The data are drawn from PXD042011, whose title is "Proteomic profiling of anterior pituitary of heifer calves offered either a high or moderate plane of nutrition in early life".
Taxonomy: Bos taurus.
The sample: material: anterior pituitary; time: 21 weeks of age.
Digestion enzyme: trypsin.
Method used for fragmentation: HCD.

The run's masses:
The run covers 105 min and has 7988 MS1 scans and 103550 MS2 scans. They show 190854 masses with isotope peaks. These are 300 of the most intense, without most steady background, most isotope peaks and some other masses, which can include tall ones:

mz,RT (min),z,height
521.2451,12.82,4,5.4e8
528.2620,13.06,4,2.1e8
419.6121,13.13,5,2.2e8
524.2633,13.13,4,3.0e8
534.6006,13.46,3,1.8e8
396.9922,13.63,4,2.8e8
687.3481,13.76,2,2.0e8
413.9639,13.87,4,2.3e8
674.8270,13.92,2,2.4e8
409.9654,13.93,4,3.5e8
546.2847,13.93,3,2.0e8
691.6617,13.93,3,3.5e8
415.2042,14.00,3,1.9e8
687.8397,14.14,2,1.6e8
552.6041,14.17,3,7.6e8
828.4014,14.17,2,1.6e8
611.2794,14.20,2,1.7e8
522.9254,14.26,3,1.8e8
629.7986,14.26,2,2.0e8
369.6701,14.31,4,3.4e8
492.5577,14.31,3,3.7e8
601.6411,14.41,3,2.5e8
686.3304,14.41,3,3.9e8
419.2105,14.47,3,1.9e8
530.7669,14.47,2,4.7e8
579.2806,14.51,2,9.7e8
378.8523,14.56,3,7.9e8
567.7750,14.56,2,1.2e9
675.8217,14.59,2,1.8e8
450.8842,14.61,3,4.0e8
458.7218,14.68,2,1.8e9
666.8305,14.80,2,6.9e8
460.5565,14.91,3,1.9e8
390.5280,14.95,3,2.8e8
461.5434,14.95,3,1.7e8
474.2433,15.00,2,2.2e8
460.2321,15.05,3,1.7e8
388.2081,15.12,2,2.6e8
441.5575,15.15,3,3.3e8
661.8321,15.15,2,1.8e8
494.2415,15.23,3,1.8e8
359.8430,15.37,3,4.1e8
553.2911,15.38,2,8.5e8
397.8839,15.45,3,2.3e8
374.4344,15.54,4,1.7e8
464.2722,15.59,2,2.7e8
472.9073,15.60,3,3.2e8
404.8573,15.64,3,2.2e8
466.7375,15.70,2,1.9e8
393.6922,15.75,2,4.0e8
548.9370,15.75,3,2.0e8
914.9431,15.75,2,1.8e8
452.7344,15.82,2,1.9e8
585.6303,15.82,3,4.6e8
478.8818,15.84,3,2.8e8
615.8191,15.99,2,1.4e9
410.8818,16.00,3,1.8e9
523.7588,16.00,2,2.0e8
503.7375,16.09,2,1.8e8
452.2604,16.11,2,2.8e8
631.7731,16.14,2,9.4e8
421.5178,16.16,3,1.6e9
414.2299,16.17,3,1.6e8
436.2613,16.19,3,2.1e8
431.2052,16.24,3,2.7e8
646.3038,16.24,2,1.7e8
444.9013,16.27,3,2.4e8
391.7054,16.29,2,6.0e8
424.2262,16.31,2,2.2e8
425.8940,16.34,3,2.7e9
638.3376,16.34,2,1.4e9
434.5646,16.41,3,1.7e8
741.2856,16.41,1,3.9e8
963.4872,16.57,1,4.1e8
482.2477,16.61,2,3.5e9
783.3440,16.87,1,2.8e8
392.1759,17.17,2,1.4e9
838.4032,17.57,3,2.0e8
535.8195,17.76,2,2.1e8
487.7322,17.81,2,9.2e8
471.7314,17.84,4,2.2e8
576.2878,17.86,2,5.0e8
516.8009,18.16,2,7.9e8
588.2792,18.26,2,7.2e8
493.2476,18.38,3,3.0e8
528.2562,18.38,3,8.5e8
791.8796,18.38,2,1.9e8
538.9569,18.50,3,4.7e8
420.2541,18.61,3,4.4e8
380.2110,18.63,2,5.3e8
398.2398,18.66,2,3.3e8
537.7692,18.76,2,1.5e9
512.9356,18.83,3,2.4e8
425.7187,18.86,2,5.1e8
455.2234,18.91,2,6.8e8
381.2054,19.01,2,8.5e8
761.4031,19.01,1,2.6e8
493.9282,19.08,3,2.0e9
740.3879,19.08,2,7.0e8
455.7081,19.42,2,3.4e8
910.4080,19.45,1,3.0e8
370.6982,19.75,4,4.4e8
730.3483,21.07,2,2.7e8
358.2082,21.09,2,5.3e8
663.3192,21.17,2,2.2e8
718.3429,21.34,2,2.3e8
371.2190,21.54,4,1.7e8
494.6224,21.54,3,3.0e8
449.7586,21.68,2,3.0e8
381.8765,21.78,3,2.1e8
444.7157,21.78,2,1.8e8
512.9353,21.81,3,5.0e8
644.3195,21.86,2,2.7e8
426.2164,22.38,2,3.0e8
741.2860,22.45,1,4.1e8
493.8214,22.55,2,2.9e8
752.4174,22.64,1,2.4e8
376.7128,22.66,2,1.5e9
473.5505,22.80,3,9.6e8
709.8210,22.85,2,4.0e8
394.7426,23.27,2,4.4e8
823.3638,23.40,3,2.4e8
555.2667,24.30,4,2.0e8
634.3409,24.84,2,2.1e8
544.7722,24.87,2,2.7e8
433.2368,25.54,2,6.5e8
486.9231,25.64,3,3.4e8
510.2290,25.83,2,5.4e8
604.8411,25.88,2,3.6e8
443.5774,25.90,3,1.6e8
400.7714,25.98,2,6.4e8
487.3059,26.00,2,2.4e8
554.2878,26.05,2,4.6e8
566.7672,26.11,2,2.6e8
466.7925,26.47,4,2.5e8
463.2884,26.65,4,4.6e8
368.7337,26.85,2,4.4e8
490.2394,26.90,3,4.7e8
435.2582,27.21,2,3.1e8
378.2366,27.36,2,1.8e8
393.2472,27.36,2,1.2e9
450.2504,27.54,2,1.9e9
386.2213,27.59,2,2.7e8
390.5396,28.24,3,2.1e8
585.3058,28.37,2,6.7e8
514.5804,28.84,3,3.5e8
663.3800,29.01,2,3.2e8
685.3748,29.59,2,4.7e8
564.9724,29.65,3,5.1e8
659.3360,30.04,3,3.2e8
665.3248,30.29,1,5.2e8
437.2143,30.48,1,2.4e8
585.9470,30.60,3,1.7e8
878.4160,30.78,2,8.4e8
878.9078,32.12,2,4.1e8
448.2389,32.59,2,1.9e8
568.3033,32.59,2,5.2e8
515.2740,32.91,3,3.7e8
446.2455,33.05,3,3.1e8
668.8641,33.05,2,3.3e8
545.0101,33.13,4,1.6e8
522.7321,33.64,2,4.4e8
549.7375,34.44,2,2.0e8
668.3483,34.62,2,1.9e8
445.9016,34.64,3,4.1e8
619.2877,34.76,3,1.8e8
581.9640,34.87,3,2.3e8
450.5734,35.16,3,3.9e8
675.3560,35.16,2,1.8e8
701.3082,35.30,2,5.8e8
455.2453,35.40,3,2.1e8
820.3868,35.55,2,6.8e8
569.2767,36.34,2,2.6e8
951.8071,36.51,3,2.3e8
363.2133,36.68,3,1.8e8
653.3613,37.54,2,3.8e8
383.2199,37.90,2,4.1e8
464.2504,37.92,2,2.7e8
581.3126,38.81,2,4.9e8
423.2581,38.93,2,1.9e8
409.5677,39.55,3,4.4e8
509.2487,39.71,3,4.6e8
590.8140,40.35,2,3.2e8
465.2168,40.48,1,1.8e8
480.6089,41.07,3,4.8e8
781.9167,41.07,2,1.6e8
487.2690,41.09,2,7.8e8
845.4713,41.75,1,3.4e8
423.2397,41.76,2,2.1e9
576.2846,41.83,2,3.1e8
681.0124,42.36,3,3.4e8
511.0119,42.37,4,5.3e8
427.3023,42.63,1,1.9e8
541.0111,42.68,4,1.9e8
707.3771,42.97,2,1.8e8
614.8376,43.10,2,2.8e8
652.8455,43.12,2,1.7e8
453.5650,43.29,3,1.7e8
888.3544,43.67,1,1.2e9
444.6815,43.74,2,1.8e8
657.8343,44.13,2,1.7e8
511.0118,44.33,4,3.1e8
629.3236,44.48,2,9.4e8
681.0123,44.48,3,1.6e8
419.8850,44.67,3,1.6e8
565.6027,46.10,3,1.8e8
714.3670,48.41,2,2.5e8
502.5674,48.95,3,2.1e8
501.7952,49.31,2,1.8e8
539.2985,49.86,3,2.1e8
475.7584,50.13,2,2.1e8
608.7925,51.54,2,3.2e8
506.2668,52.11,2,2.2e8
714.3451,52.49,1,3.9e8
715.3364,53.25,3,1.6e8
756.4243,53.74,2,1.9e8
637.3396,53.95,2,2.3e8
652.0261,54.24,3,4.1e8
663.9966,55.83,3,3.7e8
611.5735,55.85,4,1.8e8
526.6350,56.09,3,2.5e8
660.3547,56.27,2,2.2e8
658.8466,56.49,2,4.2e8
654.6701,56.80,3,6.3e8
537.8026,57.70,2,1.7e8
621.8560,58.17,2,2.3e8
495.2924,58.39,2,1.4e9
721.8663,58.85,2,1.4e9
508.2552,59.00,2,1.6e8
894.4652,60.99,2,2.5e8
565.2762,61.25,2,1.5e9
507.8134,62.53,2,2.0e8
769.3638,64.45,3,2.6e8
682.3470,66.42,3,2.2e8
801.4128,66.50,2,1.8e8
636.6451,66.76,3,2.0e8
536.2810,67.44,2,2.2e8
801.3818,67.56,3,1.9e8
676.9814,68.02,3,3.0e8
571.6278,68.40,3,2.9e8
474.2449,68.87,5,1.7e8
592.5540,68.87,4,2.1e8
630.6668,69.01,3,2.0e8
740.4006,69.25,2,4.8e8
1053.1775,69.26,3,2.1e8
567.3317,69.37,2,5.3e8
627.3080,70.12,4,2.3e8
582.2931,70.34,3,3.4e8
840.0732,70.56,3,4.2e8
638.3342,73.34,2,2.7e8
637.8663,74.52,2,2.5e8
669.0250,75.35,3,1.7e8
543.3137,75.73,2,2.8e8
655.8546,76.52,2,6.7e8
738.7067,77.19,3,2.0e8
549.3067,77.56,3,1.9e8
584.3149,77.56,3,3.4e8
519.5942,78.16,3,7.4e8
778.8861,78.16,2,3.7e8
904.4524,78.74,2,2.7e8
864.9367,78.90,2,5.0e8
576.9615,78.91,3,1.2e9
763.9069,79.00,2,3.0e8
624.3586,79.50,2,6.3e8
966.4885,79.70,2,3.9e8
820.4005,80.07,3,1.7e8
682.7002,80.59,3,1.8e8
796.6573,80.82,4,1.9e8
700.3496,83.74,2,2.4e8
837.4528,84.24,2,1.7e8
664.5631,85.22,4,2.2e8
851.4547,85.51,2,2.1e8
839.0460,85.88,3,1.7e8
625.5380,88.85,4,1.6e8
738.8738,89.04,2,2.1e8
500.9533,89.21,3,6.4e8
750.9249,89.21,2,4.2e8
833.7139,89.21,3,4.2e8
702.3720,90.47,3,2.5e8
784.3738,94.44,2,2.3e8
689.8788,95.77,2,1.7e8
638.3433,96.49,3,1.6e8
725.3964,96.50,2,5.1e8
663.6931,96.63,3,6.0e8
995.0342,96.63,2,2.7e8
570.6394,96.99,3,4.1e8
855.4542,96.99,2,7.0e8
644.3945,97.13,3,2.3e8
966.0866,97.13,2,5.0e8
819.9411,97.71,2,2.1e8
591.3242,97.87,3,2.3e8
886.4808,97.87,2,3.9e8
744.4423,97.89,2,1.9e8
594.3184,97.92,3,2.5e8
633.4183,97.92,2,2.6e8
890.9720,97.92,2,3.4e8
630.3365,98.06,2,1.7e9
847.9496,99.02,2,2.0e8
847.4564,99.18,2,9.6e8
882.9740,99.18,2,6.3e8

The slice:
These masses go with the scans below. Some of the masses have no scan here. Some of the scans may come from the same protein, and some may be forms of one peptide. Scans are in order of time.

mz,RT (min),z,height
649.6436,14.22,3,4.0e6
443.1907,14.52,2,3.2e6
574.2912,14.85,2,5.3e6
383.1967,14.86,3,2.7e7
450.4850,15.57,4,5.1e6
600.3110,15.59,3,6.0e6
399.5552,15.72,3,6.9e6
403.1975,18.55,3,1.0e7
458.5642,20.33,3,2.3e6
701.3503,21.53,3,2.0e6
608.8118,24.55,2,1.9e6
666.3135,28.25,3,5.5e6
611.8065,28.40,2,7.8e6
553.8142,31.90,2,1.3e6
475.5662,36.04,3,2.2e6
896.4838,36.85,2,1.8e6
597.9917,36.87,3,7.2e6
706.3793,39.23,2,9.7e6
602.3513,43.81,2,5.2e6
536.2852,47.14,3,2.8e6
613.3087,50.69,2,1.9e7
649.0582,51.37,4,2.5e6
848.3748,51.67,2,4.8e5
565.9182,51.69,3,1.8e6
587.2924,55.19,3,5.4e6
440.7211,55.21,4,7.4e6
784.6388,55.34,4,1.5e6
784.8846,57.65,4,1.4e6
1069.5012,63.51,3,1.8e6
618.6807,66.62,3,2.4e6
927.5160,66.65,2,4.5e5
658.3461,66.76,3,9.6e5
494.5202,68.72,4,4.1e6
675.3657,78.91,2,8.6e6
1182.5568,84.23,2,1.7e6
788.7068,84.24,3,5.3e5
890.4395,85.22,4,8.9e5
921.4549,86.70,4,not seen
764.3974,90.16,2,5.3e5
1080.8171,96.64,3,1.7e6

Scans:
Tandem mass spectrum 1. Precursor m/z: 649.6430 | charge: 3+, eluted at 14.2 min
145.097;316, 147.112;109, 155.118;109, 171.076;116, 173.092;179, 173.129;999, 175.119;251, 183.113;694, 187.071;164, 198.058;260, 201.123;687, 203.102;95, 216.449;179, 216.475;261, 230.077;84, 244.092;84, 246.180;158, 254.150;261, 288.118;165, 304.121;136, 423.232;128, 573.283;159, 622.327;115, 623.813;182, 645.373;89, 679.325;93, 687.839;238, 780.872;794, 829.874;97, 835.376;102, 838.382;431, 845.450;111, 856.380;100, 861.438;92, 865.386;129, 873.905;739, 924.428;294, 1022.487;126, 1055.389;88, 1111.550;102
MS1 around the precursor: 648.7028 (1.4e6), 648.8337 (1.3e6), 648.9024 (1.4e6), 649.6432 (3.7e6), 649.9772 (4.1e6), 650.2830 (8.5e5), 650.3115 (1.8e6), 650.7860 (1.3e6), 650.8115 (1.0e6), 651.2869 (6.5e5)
Putative peptide: VTADGEQTGQDAERTNVR
Estimated confidence: very high
Not ruled out: none close
Identified fragments:
* 173.129 = a2
* 780.872 = y14(2+)
* 873.905 = y16(2+)
* 183.113 = b2-18
* 201.123 = b2
* 838.382 = y15(2+)
* 145.097 = int TA-28
* 924.428 = y17(2+)
* 254.150 = b3-18
* 175.119 = y1
* 687.839 = y12(2+)
* 623.813 = y11(2+)
* 173.092 = int TA
* 288.118 = int TAD
* 187.071 = int AD
* 573.283 = y10(2+)
* 865.386 = y16-17(2+)
* 423.232 = y7(2+)
* 845.450 = y7
* 829.874 = y15-17(2+)
* 679.325 = y12-17(2+)
* 645.373 = y5
* 244.092 = int QD

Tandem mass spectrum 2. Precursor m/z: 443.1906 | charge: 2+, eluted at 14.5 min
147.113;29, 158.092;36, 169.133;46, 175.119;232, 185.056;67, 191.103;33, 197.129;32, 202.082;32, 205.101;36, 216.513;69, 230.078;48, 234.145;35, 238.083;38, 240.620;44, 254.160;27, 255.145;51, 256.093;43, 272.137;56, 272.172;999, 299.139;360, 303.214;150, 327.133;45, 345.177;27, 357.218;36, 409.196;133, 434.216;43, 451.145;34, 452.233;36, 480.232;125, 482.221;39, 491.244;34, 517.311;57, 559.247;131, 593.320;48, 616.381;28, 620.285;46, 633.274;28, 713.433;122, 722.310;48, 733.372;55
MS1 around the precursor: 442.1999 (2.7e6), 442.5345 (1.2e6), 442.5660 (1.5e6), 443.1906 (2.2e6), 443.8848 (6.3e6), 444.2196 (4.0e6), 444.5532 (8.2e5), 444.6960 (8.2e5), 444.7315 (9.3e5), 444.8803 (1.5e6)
Putative peptide: YYGDDPR
Estimated confidence: high
Not ruled out: none close
Identified fragments:
* 272.172 = y2
* 299.139 = a2
* 175.119 = y1
* 559.247 = y5
* 255.145 = y2-17
* 722.310 = y6
* 327.133 = b2
* 158.092 = y1-17
* 451.145 = int YGDD
* 254.160 = y2-18
Probable second peptide in the scan: RDHALLEEQSK [z=3] - y1 147.113, y2 234.145, b2 272.137, b3 409.196, b4 480.232, y4 491.244, y5 620.285, y6 733.372

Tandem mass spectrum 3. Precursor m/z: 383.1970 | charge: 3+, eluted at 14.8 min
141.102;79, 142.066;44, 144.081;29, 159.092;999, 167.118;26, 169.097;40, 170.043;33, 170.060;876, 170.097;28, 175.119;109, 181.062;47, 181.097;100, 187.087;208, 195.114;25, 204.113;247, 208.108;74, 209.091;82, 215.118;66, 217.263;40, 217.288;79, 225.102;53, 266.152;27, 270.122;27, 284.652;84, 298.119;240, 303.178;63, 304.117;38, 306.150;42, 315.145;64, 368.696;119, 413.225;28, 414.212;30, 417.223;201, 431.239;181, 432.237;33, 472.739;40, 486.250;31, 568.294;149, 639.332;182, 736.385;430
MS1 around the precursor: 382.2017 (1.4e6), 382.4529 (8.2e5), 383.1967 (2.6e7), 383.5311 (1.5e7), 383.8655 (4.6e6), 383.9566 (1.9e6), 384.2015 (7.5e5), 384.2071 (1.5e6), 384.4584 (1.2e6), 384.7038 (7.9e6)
Putative peptide: WQPPAHQQR
Estimated confidence: very high
Not ruled out: none close
Identified fragments:
* 159.092 = Imm-W
* 736.385 = y6
* 298.119 = b2-17
* 417.223 = y7(2+)
* 639.332 = y5
* 431.239 = y3
* 568.294 = y4
* 368.696 = y6(2+)
* 175.119 = y1
* 284.652 = y4(2+)
* 141.102 = int PA-28
* 315.145 = b2
* 303.178 = y2
* 472.739 = y8-17(2+)
* 169.097 = int PA
* 414.212 = y3-17
* 413.225 = y3-18
* 266.152 = int PPA
* 167.118 = int PP-28
* 195.114 = int PP

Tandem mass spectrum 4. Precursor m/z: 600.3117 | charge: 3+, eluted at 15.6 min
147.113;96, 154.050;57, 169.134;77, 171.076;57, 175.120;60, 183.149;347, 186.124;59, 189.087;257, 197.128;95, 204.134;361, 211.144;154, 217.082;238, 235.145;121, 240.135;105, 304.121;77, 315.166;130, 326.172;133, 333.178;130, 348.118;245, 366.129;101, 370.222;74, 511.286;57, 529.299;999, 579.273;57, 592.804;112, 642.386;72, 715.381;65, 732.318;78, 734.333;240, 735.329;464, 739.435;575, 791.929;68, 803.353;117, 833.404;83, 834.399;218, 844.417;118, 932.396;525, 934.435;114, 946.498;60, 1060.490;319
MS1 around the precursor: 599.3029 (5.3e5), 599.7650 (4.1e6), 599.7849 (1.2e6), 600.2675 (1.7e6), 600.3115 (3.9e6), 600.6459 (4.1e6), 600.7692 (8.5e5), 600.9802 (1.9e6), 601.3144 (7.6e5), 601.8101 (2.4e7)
Putative peptide: SEETREAEKPIPVEGK
Estimated confidence: very high
Not ruled out: none close
Identified fragments:
* 529.299 = y5
* 739.435 = y7
* 932.396 = b8
* 204.134 = y2
* 183.149 = int PI-28
* 1060.490 = b9
* 189.087 = a2
* 217.082 = b2
* 211.144 = int PI
* 326.172 = int PVE
* 315.166 = y3-18
* 333.178 = y3
* 803.353 = b7
* 147.113 = y1
* 197.128 = int PV
* 732.318 = b6
* 169.134 = int PV-28
* 370.222 = y7(2+)
* 642.386 = y6
* 791.929 = y14(2+)
* 186.124 = y2-18
* 511.286 = y5-18
* 579.273 = b10(2+)

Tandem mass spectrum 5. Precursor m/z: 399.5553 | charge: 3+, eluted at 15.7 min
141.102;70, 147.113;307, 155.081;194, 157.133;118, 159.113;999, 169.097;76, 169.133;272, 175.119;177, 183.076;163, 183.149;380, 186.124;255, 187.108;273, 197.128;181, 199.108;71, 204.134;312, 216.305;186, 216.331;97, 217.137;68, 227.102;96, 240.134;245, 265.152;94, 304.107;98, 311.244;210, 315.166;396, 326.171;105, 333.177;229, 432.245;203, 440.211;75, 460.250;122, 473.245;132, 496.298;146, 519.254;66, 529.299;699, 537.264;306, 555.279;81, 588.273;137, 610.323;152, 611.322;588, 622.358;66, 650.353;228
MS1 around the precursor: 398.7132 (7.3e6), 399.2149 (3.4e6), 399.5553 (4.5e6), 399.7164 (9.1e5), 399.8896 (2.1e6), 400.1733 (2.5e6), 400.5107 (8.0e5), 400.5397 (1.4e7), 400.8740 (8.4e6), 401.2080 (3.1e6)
Against scan 4, this peptide measures about 602.27 Da lighter. Recurring here: that scan's y1, y2, y3 and y5.
Putative peptide: EAEKPIPVEGK
Estimated confidence: very high
Not ruled out: none close
Identified fragments:
* 529.299 = y5
* 315.166 = y3-18
* 204.134 = y2
* 147.113 = y1
* 537.264 = b5-18
* 187.108 = y2-17
* 169.133 = int PV-28
* 186.124 = y2-18
* 333.177 = y3
* 650.353 = b6-18
* 432.245 = y4
* 197.128 = int PV
* 183.076 = b2-18
* 326.171 = b6-17(2+)
* 265.152 = y5(2+)
* 555.279 = b5
* 440.211 = b4-18

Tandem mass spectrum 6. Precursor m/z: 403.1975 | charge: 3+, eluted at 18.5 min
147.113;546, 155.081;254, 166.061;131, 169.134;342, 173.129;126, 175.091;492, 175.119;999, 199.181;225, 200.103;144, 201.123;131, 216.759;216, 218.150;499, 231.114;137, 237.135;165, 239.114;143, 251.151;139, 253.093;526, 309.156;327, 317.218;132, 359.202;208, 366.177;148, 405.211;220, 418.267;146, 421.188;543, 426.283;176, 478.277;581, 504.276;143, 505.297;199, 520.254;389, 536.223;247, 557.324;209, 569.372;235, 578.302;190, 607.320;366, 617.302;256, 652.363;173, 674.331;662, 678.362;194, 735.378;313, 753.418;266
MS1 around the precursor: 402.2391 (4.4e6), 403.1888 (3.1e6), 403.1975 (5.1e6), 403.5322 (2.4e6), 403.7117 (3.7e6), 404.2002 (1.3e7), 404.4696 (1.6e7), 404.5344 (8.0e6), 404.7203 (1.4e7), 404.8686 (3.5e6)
Putative peptide: AMDHTFSTVAK
Estimated confidence: very high
Not ruled out: none close
Identified fragments:
* 147.113 = y1
* 218.150 = y2
* 175.091 = a2
* 753.418 = y7
* 505.297 = y5
* 652.363 = y6
* 418.267 = y4
* 317.218 = y3
* 201.123 = y2-17
Probable second peptide in the scan: AGAEGFVR [z=2] - y1 175.119, b3 200.103, y4 478.277, y5 607.320, y6 678.362, y7 735.378

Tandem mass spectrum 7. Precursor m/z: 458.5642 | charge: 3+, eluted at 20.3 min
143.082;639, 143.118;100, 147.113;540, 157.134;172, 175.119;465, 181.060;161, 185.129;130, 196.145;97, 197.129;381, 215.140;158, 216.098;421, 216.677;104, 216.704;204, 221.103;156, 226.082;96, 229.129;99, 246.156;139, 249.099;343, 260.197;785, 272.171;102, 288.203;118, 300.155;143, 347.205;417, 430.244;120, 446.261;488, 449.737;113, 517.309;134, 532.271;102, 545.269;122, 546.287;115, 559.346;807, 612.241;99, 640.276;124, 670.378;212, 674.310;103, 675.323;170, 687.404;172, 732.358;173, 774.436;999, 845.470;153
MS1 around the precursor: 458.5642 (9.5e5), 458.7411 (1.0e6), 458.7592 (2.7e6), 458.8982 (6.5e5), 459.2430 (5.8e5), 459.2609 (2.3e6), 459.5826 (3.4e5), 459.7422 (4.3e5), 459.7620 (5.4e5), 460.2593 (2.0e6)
Putative peptide: ENDDRLNGLTAR
Estimated confidence: high
Not ruled out: none close
Identified fragments:
* 175.119 = y1
* 216.098 = a2
* 347.205 = y3
* 246.156 = y2
* 517.309 = y5
* 612.241 = b5-18
* 229.129 = y2-17
* 226.082 = b2-18
Probable second peptide in the scan: AASQLGELK [z=2] - b2 143.082, y1 147.113, y2 260.197, y4 446.261, y5 559.346, y6 687.404, y7 774.436, y8 845.470

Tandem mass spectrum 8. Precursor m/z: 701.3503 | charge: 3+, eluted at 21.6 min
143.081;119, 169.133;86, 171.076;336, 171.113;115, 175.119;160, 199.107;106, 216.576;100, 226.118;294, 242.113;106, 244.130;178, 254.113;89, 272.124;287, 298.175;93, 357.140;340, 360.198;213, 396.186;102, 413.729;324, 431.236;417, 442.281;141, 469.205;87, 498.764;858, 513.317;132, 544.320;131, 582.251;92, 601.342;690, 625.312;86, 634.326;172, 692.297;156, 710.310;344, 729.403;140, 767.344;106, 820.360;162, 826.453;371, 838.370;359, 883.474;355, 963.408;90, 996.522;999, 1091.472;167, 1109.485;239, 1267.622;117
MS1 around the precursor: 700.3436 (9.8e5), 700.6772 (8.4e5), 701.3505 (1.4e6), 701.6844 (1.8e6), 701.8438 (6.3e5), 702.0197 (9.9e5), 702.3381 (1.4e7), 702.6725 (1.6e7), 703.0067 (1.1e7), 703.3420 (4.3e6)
Putative peptide: TPVEAASSDQSSEATKAPGLR
Estimated confidence: high
Not ruled out: none close
Identified fragments:
* 175.119 = y1
* 442.281 = y4
* 513.317 = y5
* 171.113 = a2
* 199.107 = b2
* 298.175 = b3

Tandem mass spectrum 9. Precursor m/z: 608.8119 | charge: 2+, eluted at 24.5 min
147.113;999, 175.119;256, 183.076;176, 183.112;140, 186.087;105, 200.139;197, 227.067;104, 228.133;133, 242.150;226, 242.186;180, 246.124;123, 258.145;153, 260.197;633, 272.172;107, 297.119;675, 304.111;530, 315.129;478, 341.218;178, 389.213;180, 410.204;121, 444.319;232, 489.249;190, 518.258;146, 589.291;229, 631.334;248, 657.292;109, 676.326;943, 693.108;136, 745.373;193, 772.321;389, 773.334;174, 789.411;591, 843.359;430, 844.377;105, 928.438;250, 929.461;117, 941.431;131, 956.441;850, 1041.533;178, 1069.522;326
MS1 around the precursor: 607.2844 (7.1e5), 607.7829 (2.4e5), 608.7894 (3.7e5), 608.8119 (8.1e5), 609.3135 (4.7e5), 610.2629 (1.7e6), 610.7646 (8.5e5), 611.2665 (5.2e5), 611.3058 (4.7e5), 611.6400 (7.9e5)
Putative peptide: EANLLSAENQK
Estimated confidence: very high
Not ruled out: none close
Identified fragments:
* 147.113 = y1
* 676.326 = y6
* 297.119 = b3-18
* 789.411 = y7
* 315.129 = b3
* 589.291 = y5
* 200.139 = int NL-28
* 389.213 = y3
* 341.218 = int NLL
* 183.076 = b2-18
* 258.145 = y2-17
* 518.258 = y4
* 228.133 = int NL
* 410.204 = b4-18
* 186.087 = int AN

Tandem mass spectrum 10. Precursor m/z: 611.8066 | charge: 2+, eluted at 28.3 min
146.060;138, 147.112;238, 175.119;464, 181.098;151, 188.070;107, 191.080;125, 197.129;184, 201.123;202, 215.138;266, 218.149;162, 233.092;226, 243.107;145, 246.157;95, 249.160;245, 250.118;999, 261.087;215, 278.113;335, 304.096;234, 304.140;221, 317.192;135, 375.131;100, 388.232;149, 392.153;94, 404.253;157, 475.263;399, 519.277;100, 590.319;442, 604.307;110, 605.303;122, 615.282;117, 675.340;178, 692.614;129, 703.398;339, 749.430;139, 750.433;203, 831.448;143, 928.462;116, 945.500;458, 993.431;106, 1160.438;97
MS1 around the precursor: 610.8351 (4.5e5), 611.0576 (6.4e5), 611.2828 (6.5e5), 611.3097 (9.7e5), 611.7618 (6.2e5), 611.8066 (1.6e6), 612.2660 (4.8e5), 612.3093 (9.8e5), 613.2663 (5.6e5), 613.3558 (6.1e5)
Putative peptide: NYNQLADSVAK
Estimated confidence: very high
Not ruled out: none close
Identified fragments:
* 250.118 = a2
* 945.500 = y9
* 590.319 = y6
* 703.398 = y7
* 278.113 = b2
* 147.112 = y1
* 261.087 = b2-17
* 201.123 = y2-17
* 218.149 = y2
* 404.253 = y4
* 243.107 = int NQ
* 831.448 = y8
* 615.282 = b5-18
* 928.462 = y9-17
* 375.131 = b3-17
* 519.277 = y5
* 392.153 = b3

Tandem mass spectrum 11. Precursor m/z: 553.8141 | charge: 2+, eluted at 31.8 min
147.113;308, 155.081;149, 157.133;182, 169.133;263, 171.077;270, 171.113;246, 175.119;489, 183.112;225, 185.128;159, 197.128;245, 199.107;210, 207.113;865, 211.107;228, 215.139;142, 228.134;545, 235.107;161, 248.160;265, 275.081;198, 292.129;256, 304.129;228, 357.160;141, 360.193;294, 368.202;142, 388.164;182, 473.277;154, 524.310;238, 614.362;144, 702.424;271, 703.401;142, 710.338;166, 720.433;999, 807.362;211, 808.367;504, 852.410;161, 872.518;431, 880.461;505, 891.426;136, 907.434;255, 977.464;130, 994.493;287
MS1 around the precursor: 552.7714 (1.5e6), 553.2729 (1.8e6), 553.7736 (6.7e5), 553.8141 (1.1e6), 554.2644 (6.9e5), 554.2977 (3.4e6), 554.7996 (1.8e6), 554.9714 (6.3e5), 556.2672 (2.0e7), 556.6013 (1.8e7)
Putative peptide: SFGILNEAKK
Estimated confidence: high
Not ruled out: none close
Identified fragments:
* 207.113 = a2
* 872.518 = y8
* 147.113 = y1
* 292.129 = b3
* 235.107 = b2

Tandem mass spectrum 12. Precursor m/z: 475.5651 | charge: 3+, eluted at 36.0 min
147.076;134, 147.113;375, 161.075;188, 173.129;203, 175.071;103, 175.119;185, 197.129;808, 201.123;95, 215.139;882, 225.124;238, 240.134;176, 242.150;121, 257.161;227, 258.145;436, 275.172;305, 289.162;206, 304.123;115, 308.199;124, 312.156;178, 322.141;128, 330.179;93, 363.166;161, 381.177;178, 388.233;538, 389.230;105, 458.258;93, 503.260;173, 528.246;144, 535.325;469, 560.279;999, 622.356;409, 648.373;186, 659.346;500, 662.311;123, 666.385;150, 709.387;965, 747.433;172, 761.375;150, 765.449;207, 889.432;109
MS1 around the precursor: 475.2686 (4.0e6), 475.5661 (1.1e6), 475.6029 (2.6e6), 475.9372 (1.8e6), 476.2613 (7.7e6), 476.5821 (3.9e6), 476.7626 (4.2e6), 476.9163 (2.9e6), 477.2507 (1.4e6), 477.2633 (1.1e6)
Putative peptide: GMFTVQVDEDRK
Estimated confidence: high
Not ruled out: none close
Identified fragments:
* 147.113 = y1
* 161.075 = a2
* 761.375 = y6
* 662.311 = y5
* 889.432 = y7

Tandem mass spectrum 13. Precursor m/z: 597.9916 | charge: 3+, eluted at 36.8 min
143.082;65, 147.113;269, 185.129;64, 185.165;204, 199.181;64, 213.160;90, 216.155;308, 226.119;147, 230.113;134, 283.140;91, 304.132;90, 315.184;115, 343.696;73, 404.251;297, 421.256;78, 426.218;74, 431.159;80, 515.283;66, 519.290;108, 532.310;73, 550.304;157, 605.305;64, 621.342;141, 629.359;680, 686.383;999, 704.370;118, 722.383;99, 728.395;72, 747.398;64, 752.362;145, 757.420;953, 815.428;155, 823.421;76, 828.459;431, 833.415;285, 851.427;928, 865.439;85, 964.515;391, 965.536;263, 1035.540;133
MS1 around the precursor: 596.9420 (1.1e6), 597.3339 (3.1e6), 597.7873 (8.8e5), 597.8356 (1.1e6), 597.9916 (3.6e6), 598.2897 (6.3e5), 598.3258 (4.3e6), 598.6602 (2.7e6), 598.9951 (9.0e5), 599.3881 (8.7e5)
Putative peptide: VLAHEATELAAGPQGSLK
Estimated confidence: very high
Not ruled out: none close
Identified fragments:
* 686.383 = y7
* 757.420 = y8
* 851.427 = b8
* 629.359 = y6
* 828.459 = y9
* 964.515 = b9
* 404.251 = y4
* 833.415 = b8-18
* 147.113 = y1
* 185.165 = a2
* 550.304 = b5
* 226.119 = int PQ
* 621.342 = b6
* 1035.540 = b10
* 704.370 = b7-18
* 315.184 = y6(2+)
* 722.383 = b7
* 283.140 = int GPQ
* 213.160 = b2
* 421.256 = b4
* 426.218 = b8(2+)
* 343.696 = y7(2+)
* 532.310 = y5
* 515.283 = y5-17
* 143.082 = int AA
* 185.129 = int LA

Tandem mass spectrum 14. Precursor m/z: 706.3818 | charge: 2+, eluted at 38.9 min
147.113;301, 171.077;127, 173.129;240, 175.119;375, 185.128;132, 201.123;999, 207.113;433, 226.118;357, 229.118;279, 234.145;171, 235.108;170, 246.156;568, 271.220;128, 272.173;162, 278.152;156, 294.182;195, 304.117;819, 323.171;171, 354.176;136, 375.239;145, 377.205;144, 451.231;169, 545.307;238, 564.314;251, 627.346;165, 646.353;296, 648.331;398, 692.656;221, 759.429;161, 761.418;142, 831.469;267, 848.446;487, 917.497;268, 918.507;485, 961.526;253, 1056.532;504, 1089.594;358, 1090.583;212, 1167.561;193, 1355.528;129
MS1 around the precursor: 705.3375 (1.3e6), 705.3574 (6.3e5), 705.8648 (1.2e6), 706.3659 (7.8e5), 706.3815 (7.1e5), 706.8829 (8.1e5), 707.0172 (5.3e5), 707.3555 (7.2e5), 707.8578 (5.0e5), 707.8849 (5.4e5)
Putative peptide: PPQQISISSVEAR
Estimated confidence: very high
Not ruled out: none close
Identified fragments:
* 246.156 = y2
* 848.446 = y8
* 648.331 = y6
* 175.119 = y1
* 1089.594 = y10
* 961.526 = y9
* 564.314 = b5
* 323.171 = b3
* 451.231 = b4
* 761.418 = y7
* 354.176 = int PQQ

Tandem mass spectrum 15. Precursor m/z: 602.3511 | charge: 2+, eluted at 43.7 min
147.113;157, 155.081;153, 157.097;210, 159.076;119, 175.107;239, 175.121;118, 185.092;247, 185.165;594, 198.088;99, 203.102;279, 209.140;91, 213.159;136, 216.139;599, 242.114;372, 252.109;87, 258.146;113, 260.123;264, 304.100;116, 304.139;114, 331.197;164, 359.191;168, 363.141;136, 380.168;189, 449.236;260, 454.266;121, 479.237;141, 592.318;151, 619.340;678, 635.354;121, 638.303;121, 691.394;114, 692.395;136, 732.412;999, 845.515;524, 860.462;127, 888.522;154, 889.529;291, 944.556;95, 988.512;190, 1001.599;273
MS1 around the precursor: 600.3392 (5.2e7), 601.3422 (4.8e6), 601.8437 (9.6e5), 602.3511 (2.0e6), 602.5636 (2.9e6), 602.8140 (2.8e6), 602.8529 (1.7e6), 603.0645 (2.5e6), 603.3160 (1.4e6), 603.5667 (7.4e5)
Putative peptide: TTGVLLGISSQK
Estimated confidence: very high
Not ruled out: none close
Identified fragments:
* 619.340 = y6
* 185.165 = int VL-28
* 845.515 = y8
* 242.114 = b3-18
* 203.102 = b2
* 1001.599 = y10
* 260.123 = b3
* 449.236 = y4
* 185.092 = b2-18
* 175.107 = a2
* 157.097 = int GV
* 359.191 = b4
* 331.197 = a4
* 147.113 = y1
* 213.159 = int VL
* 454.266 = b5-18
* 159.076 = int TG
* 258.146 = y2-17

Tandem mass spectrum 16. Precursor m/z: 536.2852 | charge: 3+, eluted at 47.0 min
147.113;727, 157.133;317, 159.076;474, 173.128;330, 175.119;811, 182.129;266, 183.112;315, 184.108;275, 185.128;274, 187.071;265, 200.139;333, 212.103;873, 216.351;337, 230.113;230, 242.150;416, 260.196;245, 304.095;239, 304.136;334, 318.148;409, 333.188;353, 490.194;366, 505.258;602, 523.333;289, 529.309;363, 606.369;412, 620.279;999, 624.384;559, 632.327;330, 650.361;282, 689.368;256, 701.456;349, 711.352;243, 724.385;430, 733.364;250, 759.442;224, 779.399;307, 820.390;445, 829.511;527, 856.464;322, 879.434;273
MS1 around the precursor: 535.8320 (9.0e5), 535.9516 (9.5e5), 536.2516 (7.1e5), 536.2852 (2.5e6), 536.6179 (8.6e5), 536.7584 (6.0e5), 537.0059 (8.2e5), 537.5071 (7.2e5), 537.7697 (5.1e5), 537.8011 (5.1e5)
Putative peptide: RIGPVTYSIDGC(+57.02)IR
Estimated confidence: very high
Not ruled out: none close
Identified fragments:
* 620.279 = y5
* 175.119 = y1
* 505.258 = y4
* 624.384 = b6
* 820.390 = y7
* 606.369 = b6-18
* 856.464 = b8-18
* 523.333 = b5
* 733.364 = y6

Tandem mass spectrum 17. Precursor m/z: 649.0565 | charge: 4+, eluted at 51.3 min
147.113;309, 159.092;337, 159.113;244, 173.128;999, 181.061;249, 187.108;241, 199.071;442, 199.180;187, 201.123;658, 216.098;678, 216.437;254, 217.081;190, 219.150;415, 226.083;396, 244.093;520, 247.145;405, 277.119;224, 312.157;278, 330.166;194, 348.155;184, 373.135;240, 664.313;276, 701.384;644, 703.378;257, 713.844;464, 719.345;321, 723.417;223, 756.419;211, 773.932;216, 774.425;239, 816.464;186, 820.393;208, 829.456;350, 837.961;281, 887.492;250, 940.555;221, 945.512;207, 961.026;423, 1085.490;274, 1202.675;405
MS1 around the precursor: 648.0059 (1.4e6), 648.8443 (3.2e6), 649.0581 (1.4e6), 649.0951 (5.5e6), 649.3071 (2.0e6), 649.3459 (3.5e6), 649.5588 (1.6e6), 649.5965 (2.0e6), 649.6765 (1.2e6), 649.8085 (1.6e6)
Putative peptide: VSYDLGSGMASVVSNQNHNDGKWK
Estimated confidence: low
Not ruled out: none close
Identified fragments:
* 713.844 = y12(2+)
* 159.092 = Imm-W
* 147.113 = y1
* 664.313 = y11(2+)
* 159.113 = a2
* 187.108 = b2

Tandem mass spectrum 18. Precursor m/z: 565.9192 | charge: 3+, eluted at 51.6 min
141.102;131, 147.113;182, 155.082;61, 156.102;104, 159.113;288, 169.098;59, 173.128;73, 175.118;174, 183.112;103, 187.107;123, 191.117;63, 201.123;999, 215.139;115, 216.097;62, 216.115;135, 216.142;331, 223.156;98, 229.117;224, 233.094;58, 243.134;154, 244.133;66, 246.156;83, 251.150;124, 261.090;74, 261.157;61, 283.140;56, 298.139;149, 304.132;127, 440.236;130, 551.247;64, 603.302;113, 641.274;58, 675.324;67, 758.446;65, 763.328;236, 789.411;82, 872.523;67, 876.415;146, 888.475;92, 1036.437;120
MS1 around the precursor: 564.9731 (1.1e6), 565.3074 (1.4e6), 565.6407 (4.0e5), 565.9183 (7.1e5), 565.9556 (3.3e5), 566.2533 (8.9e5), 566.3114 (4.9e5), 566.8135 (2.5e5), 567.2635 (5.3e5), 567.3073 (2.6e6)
Putative peptide: DISVGGMC(+57.02)IC(+57.02)YGHAR
Estimated confidence: very high
Not ruled out: none close
Identified fragments:
* 201.123 = a2
* 159.113 = int SV-28
* 763.328 = y6
* 229.117 = b2
* 175.118 = y1
* 298.139 = b3-18
* 876.415 = y7
* 440.236 = y4
* 187.107 = int SV
* 1036.437 = y8
* 603.302 = y5
* 246.156 = y2
* 169.098 = int SV-18
* 641.274 = y11(2+)

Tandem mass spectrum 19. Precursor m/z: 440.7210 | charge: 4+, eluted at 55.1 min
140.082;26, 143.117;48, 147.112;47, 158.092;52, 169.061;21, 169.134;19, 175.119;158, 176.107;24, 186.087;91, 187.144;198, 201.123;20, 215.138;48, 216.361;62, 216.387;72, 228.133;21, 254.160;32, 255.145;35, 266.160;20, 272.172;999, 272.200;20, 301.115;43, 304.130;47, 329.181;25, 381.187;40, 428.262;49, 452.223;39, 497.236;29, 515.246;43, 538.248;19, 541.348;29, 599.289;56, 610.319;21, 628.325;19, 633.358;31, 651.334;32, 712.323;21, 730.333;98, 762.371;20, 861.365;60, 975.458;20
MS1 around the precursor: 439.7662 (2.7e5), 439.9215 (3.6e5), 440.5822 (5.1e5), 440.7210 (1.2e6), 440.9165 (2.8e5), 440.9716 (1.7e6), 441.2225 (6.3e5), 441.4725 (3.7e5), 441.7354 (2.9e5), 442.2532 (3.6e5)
Putative peptide: TLNADLMMFAHKDPR
Estimated confidence: high
Not ruled out: none close
Identified fragments:
* 272.172 = y2
* 187.144 = a2
* 175.119 = y1
* 186.087 = int NA
* 158.092 = y1-17
* 215.138 = b2
* 515.246 = b5
* 301.115 = int NAD
* 381.187 = int HKD
* 452.223 = int AHKD
* 255.145 = y2-17
* 254.160 = y2-18
* 497.236 = b5-18
* 329.181 = b3
* 610.319 = b6-18
* 228.133 = int LN
* 266.160 = int HK
* 628.325 = b6

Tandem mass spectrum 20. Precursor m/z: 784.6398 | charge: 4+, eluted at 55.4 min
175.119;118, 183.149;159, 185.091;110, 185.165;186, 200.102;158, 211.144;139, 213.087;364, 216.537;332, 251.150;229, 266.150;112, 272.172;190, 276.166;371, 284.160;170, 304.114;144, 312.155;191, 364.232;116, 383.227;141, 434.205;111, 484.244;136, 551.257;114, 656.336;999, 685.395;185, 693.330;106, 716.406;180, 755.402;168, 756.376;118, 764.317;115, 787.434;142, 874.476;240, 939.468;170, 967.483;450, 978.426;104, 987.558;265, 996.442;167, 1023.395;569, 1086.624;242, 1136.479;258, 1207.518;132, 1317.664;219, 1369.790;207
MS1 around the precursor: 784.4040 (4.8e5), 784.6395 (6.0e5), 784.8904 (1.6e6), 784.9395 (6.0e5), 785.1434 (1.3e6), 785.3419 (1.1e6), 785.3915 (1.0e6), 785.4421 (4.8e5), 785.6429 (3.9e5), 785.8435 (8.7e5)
Putative peptide: ENGHIAASESPEELRPPGPSLPDVPGTEPR
Estimated confidence: high
Not ruled out: none close
Identified fragments:
* 656.336 = y6
* 967.483 = y9
* 312.155 = int PDV
* 272.172 = y2
* 755.402 = y7
* 996.442 = b10
* 304.114 = int SES
* 484.244 = y9(2+)
* 175.119 = y1
* 551.257 = b5
* 693.330 = b7
* 978.426 = b10-18

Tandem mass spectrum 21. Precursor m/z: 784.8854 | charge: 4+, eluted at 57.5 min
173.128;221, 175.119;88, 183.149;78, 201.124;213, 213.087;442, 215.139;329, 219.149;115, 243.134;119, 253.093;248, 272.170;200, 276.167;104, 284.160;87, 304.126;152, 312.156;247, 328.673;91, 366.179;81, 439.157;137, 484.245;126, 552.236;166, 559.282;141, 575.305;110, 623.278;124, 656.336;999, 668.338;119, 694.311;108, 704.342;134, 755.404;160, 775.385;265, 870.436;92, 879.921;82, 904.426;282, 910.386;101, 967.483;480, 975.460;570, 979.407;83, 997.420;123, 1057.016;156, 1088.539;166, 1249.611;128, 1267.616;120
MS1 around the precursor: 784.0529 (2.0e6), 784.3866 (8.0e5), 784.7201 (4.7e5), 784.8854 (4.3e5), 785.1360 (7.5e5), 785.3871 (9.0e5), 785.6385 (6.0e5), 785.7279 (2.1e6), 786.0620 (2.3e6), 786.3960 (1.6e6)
Compared with scan 20, the neutral mass is about 0.98 Da heavier. The peaks in common include that scan's y1, y2, y6, y7, y9 and y9(2+). Shifted by that mass: that scan's b5 to 552.236, b7 to 694.311, b10 to 997.420.
Putative peptide: EN(+0.98)GHIAASESPEELRPPGPSLPDVPGTEPR
Estimated confidence: high
Not ruled out: none close
Identified fragments:
* 656.336 = y6
* 967.483 = y9
* 213.087 = int PD
* 215.139 = int EL-28
* 312.156 = int PDV
* 173.128 = int SL-28
* 201.124 = int SL
* 272.170 = y2
* 552.236 = b5
* 755.404 = y7
* 559.282 = y5
* 439.157 = b4
* 484.245 = y9(2+)
* 623.278 = b6
* 997.420 = b10
* 243.134 = int EL
* 694.311 = b7
* 910.386 = b9
* 870.436 = y8
* 328.673 = y6(2+)
* 175.119 = y1
* 979.407 = b10-18

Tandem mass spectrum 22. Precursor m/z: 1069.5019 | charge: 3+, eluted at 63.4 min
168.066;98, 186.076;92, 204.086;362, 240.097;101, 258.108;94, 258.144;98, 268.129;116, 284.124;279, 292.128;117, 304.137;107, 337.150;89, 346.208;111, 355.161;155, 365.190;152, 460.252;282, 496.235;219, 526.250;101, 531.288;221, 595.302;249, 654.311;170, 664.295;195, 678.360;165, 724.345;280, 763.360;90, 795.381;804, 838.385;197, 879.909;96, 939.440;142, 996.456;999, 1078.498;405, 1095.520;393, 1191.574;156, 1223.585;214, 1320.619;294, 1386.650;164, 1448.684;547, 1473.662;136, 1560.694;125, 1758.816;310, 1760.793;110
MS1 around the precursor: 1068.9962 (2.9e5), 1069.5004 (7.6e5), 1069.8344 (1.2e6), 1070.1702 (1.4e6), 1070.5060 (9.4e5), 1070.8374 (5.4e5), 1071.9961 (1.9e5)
Putative peptide: NLHMVEAPADLEQPTSSYQVGTC(+57.02)FANAQK
Estimated confidence: very high
Not ruled out: none close
Identified fragments:
* 996.456 = y9
* 795.381 = b7
* 1448.684 = b13
* 1078.498 = b10
* 1095.520 = y10
* 1758.816 = y16
* 1320.619 = b12
* 460.252 = y4
* 724.345 = b6
* 284.124 = int PAD
* 595.302 = b5
* 531.288 = y5
* 496.235 = b4
* 1223.585 = y11
* 838.385 = y7
* 664.295 = int PTSSYQ
* 654.311 = int PADLEQ
* 678.360 = y6
* 1386.650 = y12
* 1191.574 = b11
* 355.161 = int EQP
* 365.190 = b3
* 939.440 = y8
* 1473.662 = y13
* 1560.694 = y14
* 292.128 = int YQ
* 346.208 = y3
* 240.097 = int EQ-18
* 526.250 = int PADLE
* 258.144 = y2-17
* 879.909 = y16(2+)
* 258.108 = int EQ
* 337.150 = int EQP-18

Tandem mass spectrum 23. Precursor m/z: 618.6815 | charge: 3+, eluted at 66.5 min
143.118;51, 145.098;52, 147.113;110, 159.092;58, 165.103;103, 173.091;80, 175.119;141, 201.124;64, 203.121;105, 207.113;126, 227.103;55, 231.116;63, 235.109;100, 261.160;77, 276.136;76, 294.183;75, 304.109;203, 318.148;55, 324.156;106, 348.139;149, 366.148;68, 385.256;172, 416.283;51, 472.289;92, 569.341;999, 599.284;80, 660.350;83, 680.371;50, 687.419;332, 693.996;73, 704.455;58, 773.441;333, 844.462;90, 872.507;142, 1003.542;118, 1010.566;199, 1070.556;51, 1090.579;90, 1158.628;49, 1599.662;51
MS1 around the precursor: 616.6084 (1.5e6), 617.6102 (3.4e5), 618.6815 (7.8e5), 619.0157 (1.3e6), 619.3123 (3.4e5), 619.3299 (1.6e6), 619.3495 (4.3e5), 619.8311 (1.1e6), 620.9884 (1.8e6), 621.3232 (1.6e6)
Putative peptide: KLFIGGAPPEFQPSPLR
Estimated confidence: high
Not ruled out: none close
Identified fragments:
* 569.341 = y5
* 687.419 = b7
* 1010.566 = b10
* 385.256 = y3
* 175.119 = y1
* 324.156 = int PPE
* 472.289 = y4
* 844.462 = y7
* 599.284 = int PPEFQ
* 261.160 = int LF
* 276.136 = int FQ
* 227.103 = int PE
* 1070.556 = y9
* 680.371 = y6-17

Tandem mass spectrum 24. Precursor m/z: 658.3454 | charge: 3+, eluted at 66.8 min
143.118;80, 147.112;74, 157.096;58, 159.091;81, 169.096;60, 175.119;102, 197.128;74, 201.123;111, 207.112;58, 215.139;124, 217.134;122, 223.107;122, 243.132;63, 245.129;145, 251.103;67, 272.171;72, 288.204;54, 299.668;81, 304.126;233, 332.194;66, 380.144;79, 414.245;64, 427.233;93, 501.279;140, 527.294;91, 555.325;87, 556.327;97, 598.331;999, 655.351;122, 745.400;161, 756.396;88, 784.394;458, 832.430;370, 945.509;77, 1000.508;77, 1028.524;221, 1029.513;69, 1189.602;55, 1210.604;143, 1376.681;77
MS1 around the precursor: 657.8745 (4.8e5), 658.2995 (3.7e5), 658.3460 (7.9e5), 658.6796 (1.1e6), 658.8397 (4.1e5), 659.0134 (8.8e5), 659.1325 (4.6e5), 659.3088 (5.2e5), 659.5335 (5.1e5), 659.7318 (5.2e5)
Putative peptide: RGLAEQEPFLSFPSAAPR
Estimated confidence: very high
Not ruled out: none close
Identified fragments:
* 598.331 = y6
* 784.394 = b7
* 832.430 = y8
* 745.400 = y7
* 245.129 = int PF
* 501.279 = y5
* 655.351 = b6
* 217.134 = int PF-28
* 201.123 = int LS
* 175.119 = y1
* 527.294 = b5
* 756.396 = a7
* 299.668 = y6(2+)
* 945.509 = y9
* 272.171 = y2
* 414.245 = y4
* 169.096 = int AP

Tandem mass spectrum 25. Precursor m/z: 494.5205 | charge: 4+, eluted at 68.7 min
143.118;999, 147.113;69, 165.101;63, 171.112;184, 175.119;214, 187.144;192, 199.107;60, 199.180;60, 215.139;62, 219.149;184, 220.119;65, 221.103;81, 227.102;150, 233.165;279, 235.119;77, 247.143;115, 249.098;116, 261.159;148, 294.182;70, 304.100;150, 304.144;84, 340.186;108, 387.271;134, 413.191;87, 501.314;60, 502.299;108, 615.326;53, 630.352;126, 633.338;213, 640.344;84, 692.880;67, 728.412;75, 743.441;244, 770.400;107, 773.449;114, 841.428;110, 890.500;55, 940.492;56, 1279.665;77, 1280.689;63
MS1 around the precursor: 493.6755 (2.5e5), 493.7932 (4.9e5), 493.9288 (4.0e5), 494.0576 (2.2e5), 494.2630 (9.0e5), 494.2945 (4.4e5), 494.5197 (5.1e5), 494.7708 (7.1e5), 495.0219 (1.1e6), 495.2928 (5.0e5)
Putative peptide: GIIFQHPEIVAHMDLVR
Estimated confidence: very high
Not ruled out: none close
Identified fragments:
* 143.118 = a2
* 233.165 = int IF-28
* 175.119 = y1
* 633.338 = y5
* 171.112 = b2
* 227.102 = int PE
* 261.159 = int IF
* 387.271 = y3
* 841.428 = y7
* 340.186 = b6-17(2+)
* 502.299 = y4
* 770.400 = y6
* 413.191 = int FQH
* 640.344 = y11(2+)
* 235.119 = int HP
* 1279.665 = y11
* 199.107 = int PE-28
* 940.492 = y8
* 615.326 = y5-18

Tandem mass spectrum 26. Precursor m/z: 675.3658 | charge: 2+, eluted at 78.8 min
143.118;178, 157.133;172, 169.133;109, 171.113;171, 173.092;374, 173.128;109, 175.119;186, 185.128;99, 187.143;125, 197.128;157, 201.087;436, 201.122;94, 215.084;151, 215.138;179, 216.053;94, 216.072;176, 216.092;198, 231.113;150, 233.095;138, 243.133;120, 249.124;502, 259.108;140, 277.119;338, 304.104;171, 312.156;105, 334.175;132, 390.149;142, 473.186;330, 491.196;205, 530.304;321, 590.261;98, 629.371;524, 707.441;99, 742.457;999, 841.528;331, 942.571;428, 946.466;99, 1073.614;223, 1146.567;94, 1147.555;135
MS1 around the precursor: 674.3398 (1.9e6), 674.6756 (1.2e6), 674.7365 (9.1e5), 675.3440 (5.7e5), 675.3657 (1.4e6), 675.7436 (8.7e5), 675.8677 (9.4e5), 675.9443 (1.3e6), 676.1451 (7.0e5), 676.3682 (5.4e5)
Putative peptide: EFMTVLVNLQR
Estimated confidence: very high
Not ruled out: none close
Identified fragments:
* 742.457 = y6
* 629.371 = y5
* 249.124 = a2
* 942.571 = y8
* 277.119 = b2
* 841.528 = y7
* 530.304 = y4
* 1073.614 = y9
* 491.196 = b4-18
* 175.119 = y1
* 215.084 = int MT-18
* 390.149 = b3-18
* 259.108 = b2-18
* 233.095 = int MT
* 173.128 = int TV-28
* 590.261 = b5-18
* 201.122 = int TV

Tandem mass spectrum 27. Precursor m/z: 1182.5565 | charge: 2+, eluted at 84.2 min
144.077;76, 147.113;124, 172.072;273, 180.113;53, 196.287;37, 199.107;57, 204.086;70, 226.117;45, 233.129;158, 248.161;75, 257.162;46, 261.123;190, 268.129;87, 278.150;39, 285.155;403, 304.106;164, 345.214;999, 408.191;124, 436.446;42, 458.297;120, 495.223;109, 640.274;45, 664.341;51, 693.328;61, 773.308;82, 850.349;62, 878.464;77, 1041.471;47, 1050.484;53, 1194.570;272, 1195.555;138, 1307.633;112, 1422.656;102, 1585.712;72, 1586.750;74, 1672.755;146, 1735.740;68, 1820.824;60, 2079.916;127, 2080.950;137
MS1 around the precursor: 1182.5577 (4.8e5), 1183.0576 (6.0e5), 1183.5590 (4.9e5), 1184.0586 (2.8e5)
Putative peptide: NGLPYFSYDLGSGDTSTMIPTK
Estimated confidence: very high
Not ruled out: none close
Identified fragments:
* 345.214 = y3
* 285.155 = b3
* 172.072 = b2
* 1194.570 = y12
* 261.123 = int PY
* 233.129 = int PY-28
* 1672.755 = y16
* 147.113 = y1
* 408.191 = int PYF
* 458.297 = y4
* 1307.633 = y13
* 495.223 = int PYFS
* 1422.656 = y14
* 268.129 = b3-17
* 773.308 = int PYFSYD
* 878.464 = y8
* 144.077 = a2
* 248.161 = y2
* 199.107 = int PT
* 257.162 = a3

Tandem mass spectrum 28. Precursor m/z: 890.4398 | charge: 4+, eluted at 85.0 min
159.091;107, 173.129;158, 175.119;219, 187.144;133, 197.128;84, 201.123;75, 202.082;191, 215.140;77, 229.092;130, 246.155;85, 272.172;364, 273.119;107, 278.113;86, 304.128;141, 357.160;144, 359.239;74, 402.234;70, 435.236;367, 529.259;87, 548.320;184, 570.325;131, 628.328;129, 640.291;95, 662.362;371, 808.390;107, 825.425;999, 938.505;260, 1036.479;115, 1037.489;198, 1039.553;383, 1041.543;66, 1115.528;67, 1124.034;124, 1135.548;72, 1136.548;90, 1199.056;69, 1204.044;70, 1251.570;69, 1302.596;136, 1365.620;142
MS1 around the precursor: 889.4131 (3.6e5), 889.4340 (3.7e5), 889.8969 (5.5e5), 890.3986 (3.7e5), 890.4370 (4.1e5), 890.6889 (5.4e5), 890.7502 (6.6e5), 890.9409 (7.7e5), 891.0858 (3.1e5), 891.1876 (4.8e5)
Putative peptide: SLDNVVYKPWQYHAVTDTEC(+57.02)LTLYNIYPR
Estimated confidence: high
Not ruled out: none close
Identified fragments:
* 825.425 = y6
* 1039.553 = y8
* 662.362 = y5
* 435.236 = y3
* 272.172 = y2
* 938.505 = y7
* 175.119 = y1
* 548.320 = y4
* 173.129 = a2
* 1302.596 = b22-17(2+)
* 187.144 = int LT-28
* 628.328 = b6
* 1124.034 = b19(2+)
* 808.390 = y6-17
* 159.091 = Imm-W
* 529.259 = b5
* 278.113 = int YN
* 197.128 = int LT-18
* 215.140 = int LT
* 201.123 = b2
* 1204.044 = b20(2+)
* 1115.528 = b19-17(2+)

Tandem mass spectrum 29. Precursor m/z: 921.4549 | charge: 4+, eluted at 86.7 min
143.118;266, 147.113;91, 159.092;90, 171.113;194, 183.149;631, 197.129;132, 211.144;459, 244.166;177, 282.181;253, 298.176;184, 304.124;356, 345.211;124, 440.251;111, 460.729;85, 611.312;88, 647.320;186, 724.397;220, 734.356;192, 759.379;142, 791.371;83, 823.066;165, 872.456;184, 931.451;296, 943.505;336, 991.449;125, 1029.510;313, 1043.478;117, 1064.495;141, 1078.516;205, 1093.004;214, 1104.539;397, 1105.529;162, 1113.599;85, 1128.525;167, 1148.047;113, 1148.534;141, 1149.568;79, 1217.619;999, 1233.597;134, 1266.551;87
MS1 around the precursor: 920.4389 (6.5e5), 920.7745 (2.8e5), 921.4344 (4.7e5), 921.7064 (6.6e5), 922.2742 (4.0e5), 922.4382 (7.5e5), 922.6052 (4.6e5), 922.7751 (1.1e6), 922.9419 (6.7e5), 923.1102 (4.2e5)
Putative peptide: (+42.01)-AAPPDPRDELLPLAGPGSQWLGDRGEGEDEAVTPK
Estimated confidence: high
Not ruled out: none close
Identified fragments:
* 1217.619 = b11
* 1104.539 = b10
* 282.181 = int PLA
* 724.397 = int PRDELL
* 1093.004 = y21(2+)
* 298.176 = int VTP
* 244.166 = y2
* 1128.525 = y22(2+)
* 759.379 = y7
* 1064.495 = y20(2+)
* 1233.597 = y24(2+)
* 991.449 = b9
* 345.211 = y3
* 147.113 = y1
* 159.092 = Imm-W
* 611.312 = int PRDEL

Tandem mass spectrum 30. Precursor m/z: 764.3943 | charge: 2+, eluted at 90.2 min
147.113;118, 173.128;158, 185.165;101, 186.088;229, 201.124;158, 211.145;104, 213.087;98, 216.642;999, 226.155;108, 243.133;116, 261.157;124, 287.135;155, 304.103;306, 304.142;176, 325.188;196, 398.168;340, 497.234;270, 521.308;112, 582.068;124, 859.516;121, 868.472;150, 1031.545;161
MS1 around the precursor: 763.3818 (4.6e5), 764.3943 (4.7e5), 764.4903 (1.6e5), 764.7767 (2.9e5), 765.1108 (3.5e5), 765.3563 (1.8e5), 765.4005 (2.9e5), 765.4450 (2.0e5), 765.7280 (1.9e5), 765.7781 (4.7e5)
Putative peptide: (-17.03)-QTGQVYYAIFLNK
Estimated confidence: very high
Not ruled out: none close
Identified fragments:
* 398.168 = b4
* 497.234 = b5
* 1031.545 = y8
* 287.135 = int TGQ
* 261.157 = y2
* 147.113 = y1
* 521.308 = y4
* 213.087 = b2

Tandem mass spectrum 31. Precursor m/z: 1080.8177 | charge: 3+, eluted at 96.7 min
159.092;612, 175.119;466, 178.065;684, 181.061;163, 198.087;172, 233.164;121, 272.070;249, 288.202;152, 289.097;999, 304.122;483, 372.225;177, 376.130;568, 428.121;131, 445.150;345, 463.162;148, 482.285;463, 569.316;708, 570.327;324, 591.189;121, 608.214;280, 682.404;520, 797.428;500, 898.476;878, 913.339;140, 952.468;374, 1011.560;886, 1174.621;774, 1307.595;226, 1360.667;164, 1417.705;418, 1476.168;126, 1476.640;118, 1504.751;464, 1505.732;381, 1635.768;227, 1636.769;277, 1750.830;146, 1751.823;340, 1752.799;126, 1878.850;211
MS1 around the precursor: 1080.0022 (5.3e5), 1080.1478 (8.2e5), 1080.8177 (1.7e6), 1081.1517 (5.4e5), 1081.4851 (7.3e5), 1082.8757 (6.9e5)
Putative peptide: C(+57.02)QSSYWTYGNIQDMSGWYLTDISGHIR picked at isotope +2
Estimated confidence: moderate
Not ruled out: C(+57.02)QSSYWTYGN(+0.98)IQDMSGWYLTDISGHIR picked at isotope +1 (very low)
Deamidation and a 13C precursor both add about 1 Da.
Identified fragments under the best match:
* 289.097 = b2
* 1011.560 = y9
* 898.476 = y8
* 1174.621 = y10
* 569.316 = y5
* 159.092 = Imm-W
* 376.130 = b3
* 682.404 = y6
* 797.428 = y7
* 175.119 = y1
* 1504.751 = y13
* 482.285 = y4
* 1417.705 = y12
* 445.150 = b4-18
* 1751.823 = y15 M+1
* 608.214 = b5-18
* 1636.769 = y14 M+1
* 272.070 = b2-17
* 1635.768 = y14
* 1878.850 = y16
* 288.202 = y2
* 463.162 = b4
* 1750.830 = y15
* 913.339 = b7

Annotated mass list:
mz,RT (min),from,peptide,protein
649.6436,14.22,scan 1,VTADGEQTGQDAERTNVR,LAMA2
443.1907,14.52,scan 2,YYGDDPR,LAMA2
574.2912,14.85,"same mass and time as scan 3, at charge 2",WQPPAHQQR,LAMA2
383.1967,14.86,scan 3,WQPPAHQQR,LAMA2
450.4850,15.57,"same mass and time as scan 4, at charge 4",SEETREAEKPIPVEGK,RTN1
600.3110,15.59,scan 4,SEETREAEKPIPVEGK,RTN1
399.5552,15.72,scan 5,EAEKPIPVEGK,RTN1
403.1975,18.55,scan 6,AMDHTFSTVAK,RTN1
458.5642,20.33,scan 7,ENDDRLNGLTAR,LAMA2
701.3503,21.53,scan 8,TPVEAASSDQSSEATKAPGLR,RTN1
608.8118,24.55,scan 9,EANLLSAENQK,LAMA2
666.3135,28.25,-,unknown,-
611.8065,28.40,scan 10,NYNQLADSVAK,LAMA2
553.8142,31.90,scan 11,SFGILNEAKK,LAMA2
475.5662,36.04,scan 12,GMFTVQVDEDRK,LAMA2
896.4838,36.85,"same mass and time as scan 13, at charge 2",VLAHEATELAAGPQGSLK,LAMA2
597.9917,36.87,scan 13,VLAHEATELAAGPQGSLK,LAMA2
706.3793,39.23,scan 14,PPQQISISSVEAR,LAMA2
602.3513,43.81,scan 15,TTGVLLGISSQK,LAMA2
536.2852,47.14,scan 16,RIGPVTYSIDGC(+57.02)IR,LAMA2
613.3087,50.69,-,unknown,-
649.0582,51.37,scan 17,VSYDLGSGMASVVSNQNHNDGKWK (uncertain),"LAMA2, if the peptide is right"
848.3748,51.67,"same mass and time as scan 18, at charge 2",DISVGGMC(+57.02)IC(+57.02)YGHAR,LAMA2
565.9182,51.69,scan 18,DISVGGMC(+57.02)IC(+57.02)YGHAR,LAMA2
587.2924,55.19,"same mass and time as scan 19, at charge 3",TLNADLMMFAHKDPR,LAMA2
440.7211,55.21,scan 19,TLNADLMMFAHKDPR,LAMA2
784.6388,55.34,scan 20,ENGHIAASESPEELRPPGPSLPDVPGTEPR,RTN1
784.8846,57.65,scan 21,EN(+0.98)GHIAASESPEELRPPGPSLPDVPGTEPR,RTN1
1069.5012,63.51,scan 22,NLHMVEAPADLEQPTSSYQVGTC(+57.02)FANAQK,LAMA2
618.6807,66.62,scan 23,KLFIGGAPPEFQPSPLR,LAMA2
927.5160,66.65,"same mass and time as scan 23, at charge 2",KLFIGGAPPEFQPSPLR,LAMA2
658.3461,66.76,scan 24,RGLAEQEPFLSFPSAAPR,RTN1
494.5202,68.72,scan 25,GIIFQHPEIVAHMDLVR,LAMA2
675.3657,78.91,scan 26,EFMTVLVNLQR,LAMA2
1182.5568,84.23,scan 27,NGLPYFSYDLGSGDTSTMIPTK,LAMA2
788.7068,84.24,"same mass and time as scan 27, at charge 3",NGLPYFSYDLGSGDTSTMIPTK,LAMA2
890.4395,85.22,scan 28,SLDNVVYKPWQYHAVTDTEC(+57.02)LTLYNIYPR,LAMA2
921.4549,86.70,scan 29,(+42.01)-AAPPDPRDELLPLAGPGSQWLGDRGEGEDEAVTPK,RTN1
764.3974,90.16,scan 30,(-17.03)-QTGQVYYAIFLNK,LAMA2
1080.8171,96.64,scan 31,C(+57.02)QSSYWTYGNIQDMSGWYLTDISGHIR picked at isotope +2 (uncertain),LAMA2

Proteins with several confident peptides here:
- Scans 1, 2, 3, 7, 9, 10, 11, 12, 13, 14, 15, 16, 18, 19, 22, 23, 25, 26, 27, 28, 30 and 31: 22 peptides of Laminin subunit alpha-2 (LAMA2, F1MMT2). These scans cover residues 35-43, 163-191, 256-270, 286-300, 533-559, 569-581, 679-689, 1215-1231, 1319-1325, 1663-1680, 1805-1815, 1953-1970, 1980-1989, 1996-2007, 2074-2084, 2580-2592, 2633-2644, 2659-2675, 2820-2841, 2898-2940 and 2973-2984 of its 3122 residues. Scan 17 may belong here too.
- Scans 4, 5, 6, 8, 20, 21, 24 and 29: 7 peptides of Reticulon (RTN1, E1BP30). These scans cover residues 2-36, 88-98, 130-159, 233-248, 514-531 and 553-573 of its 776 residues.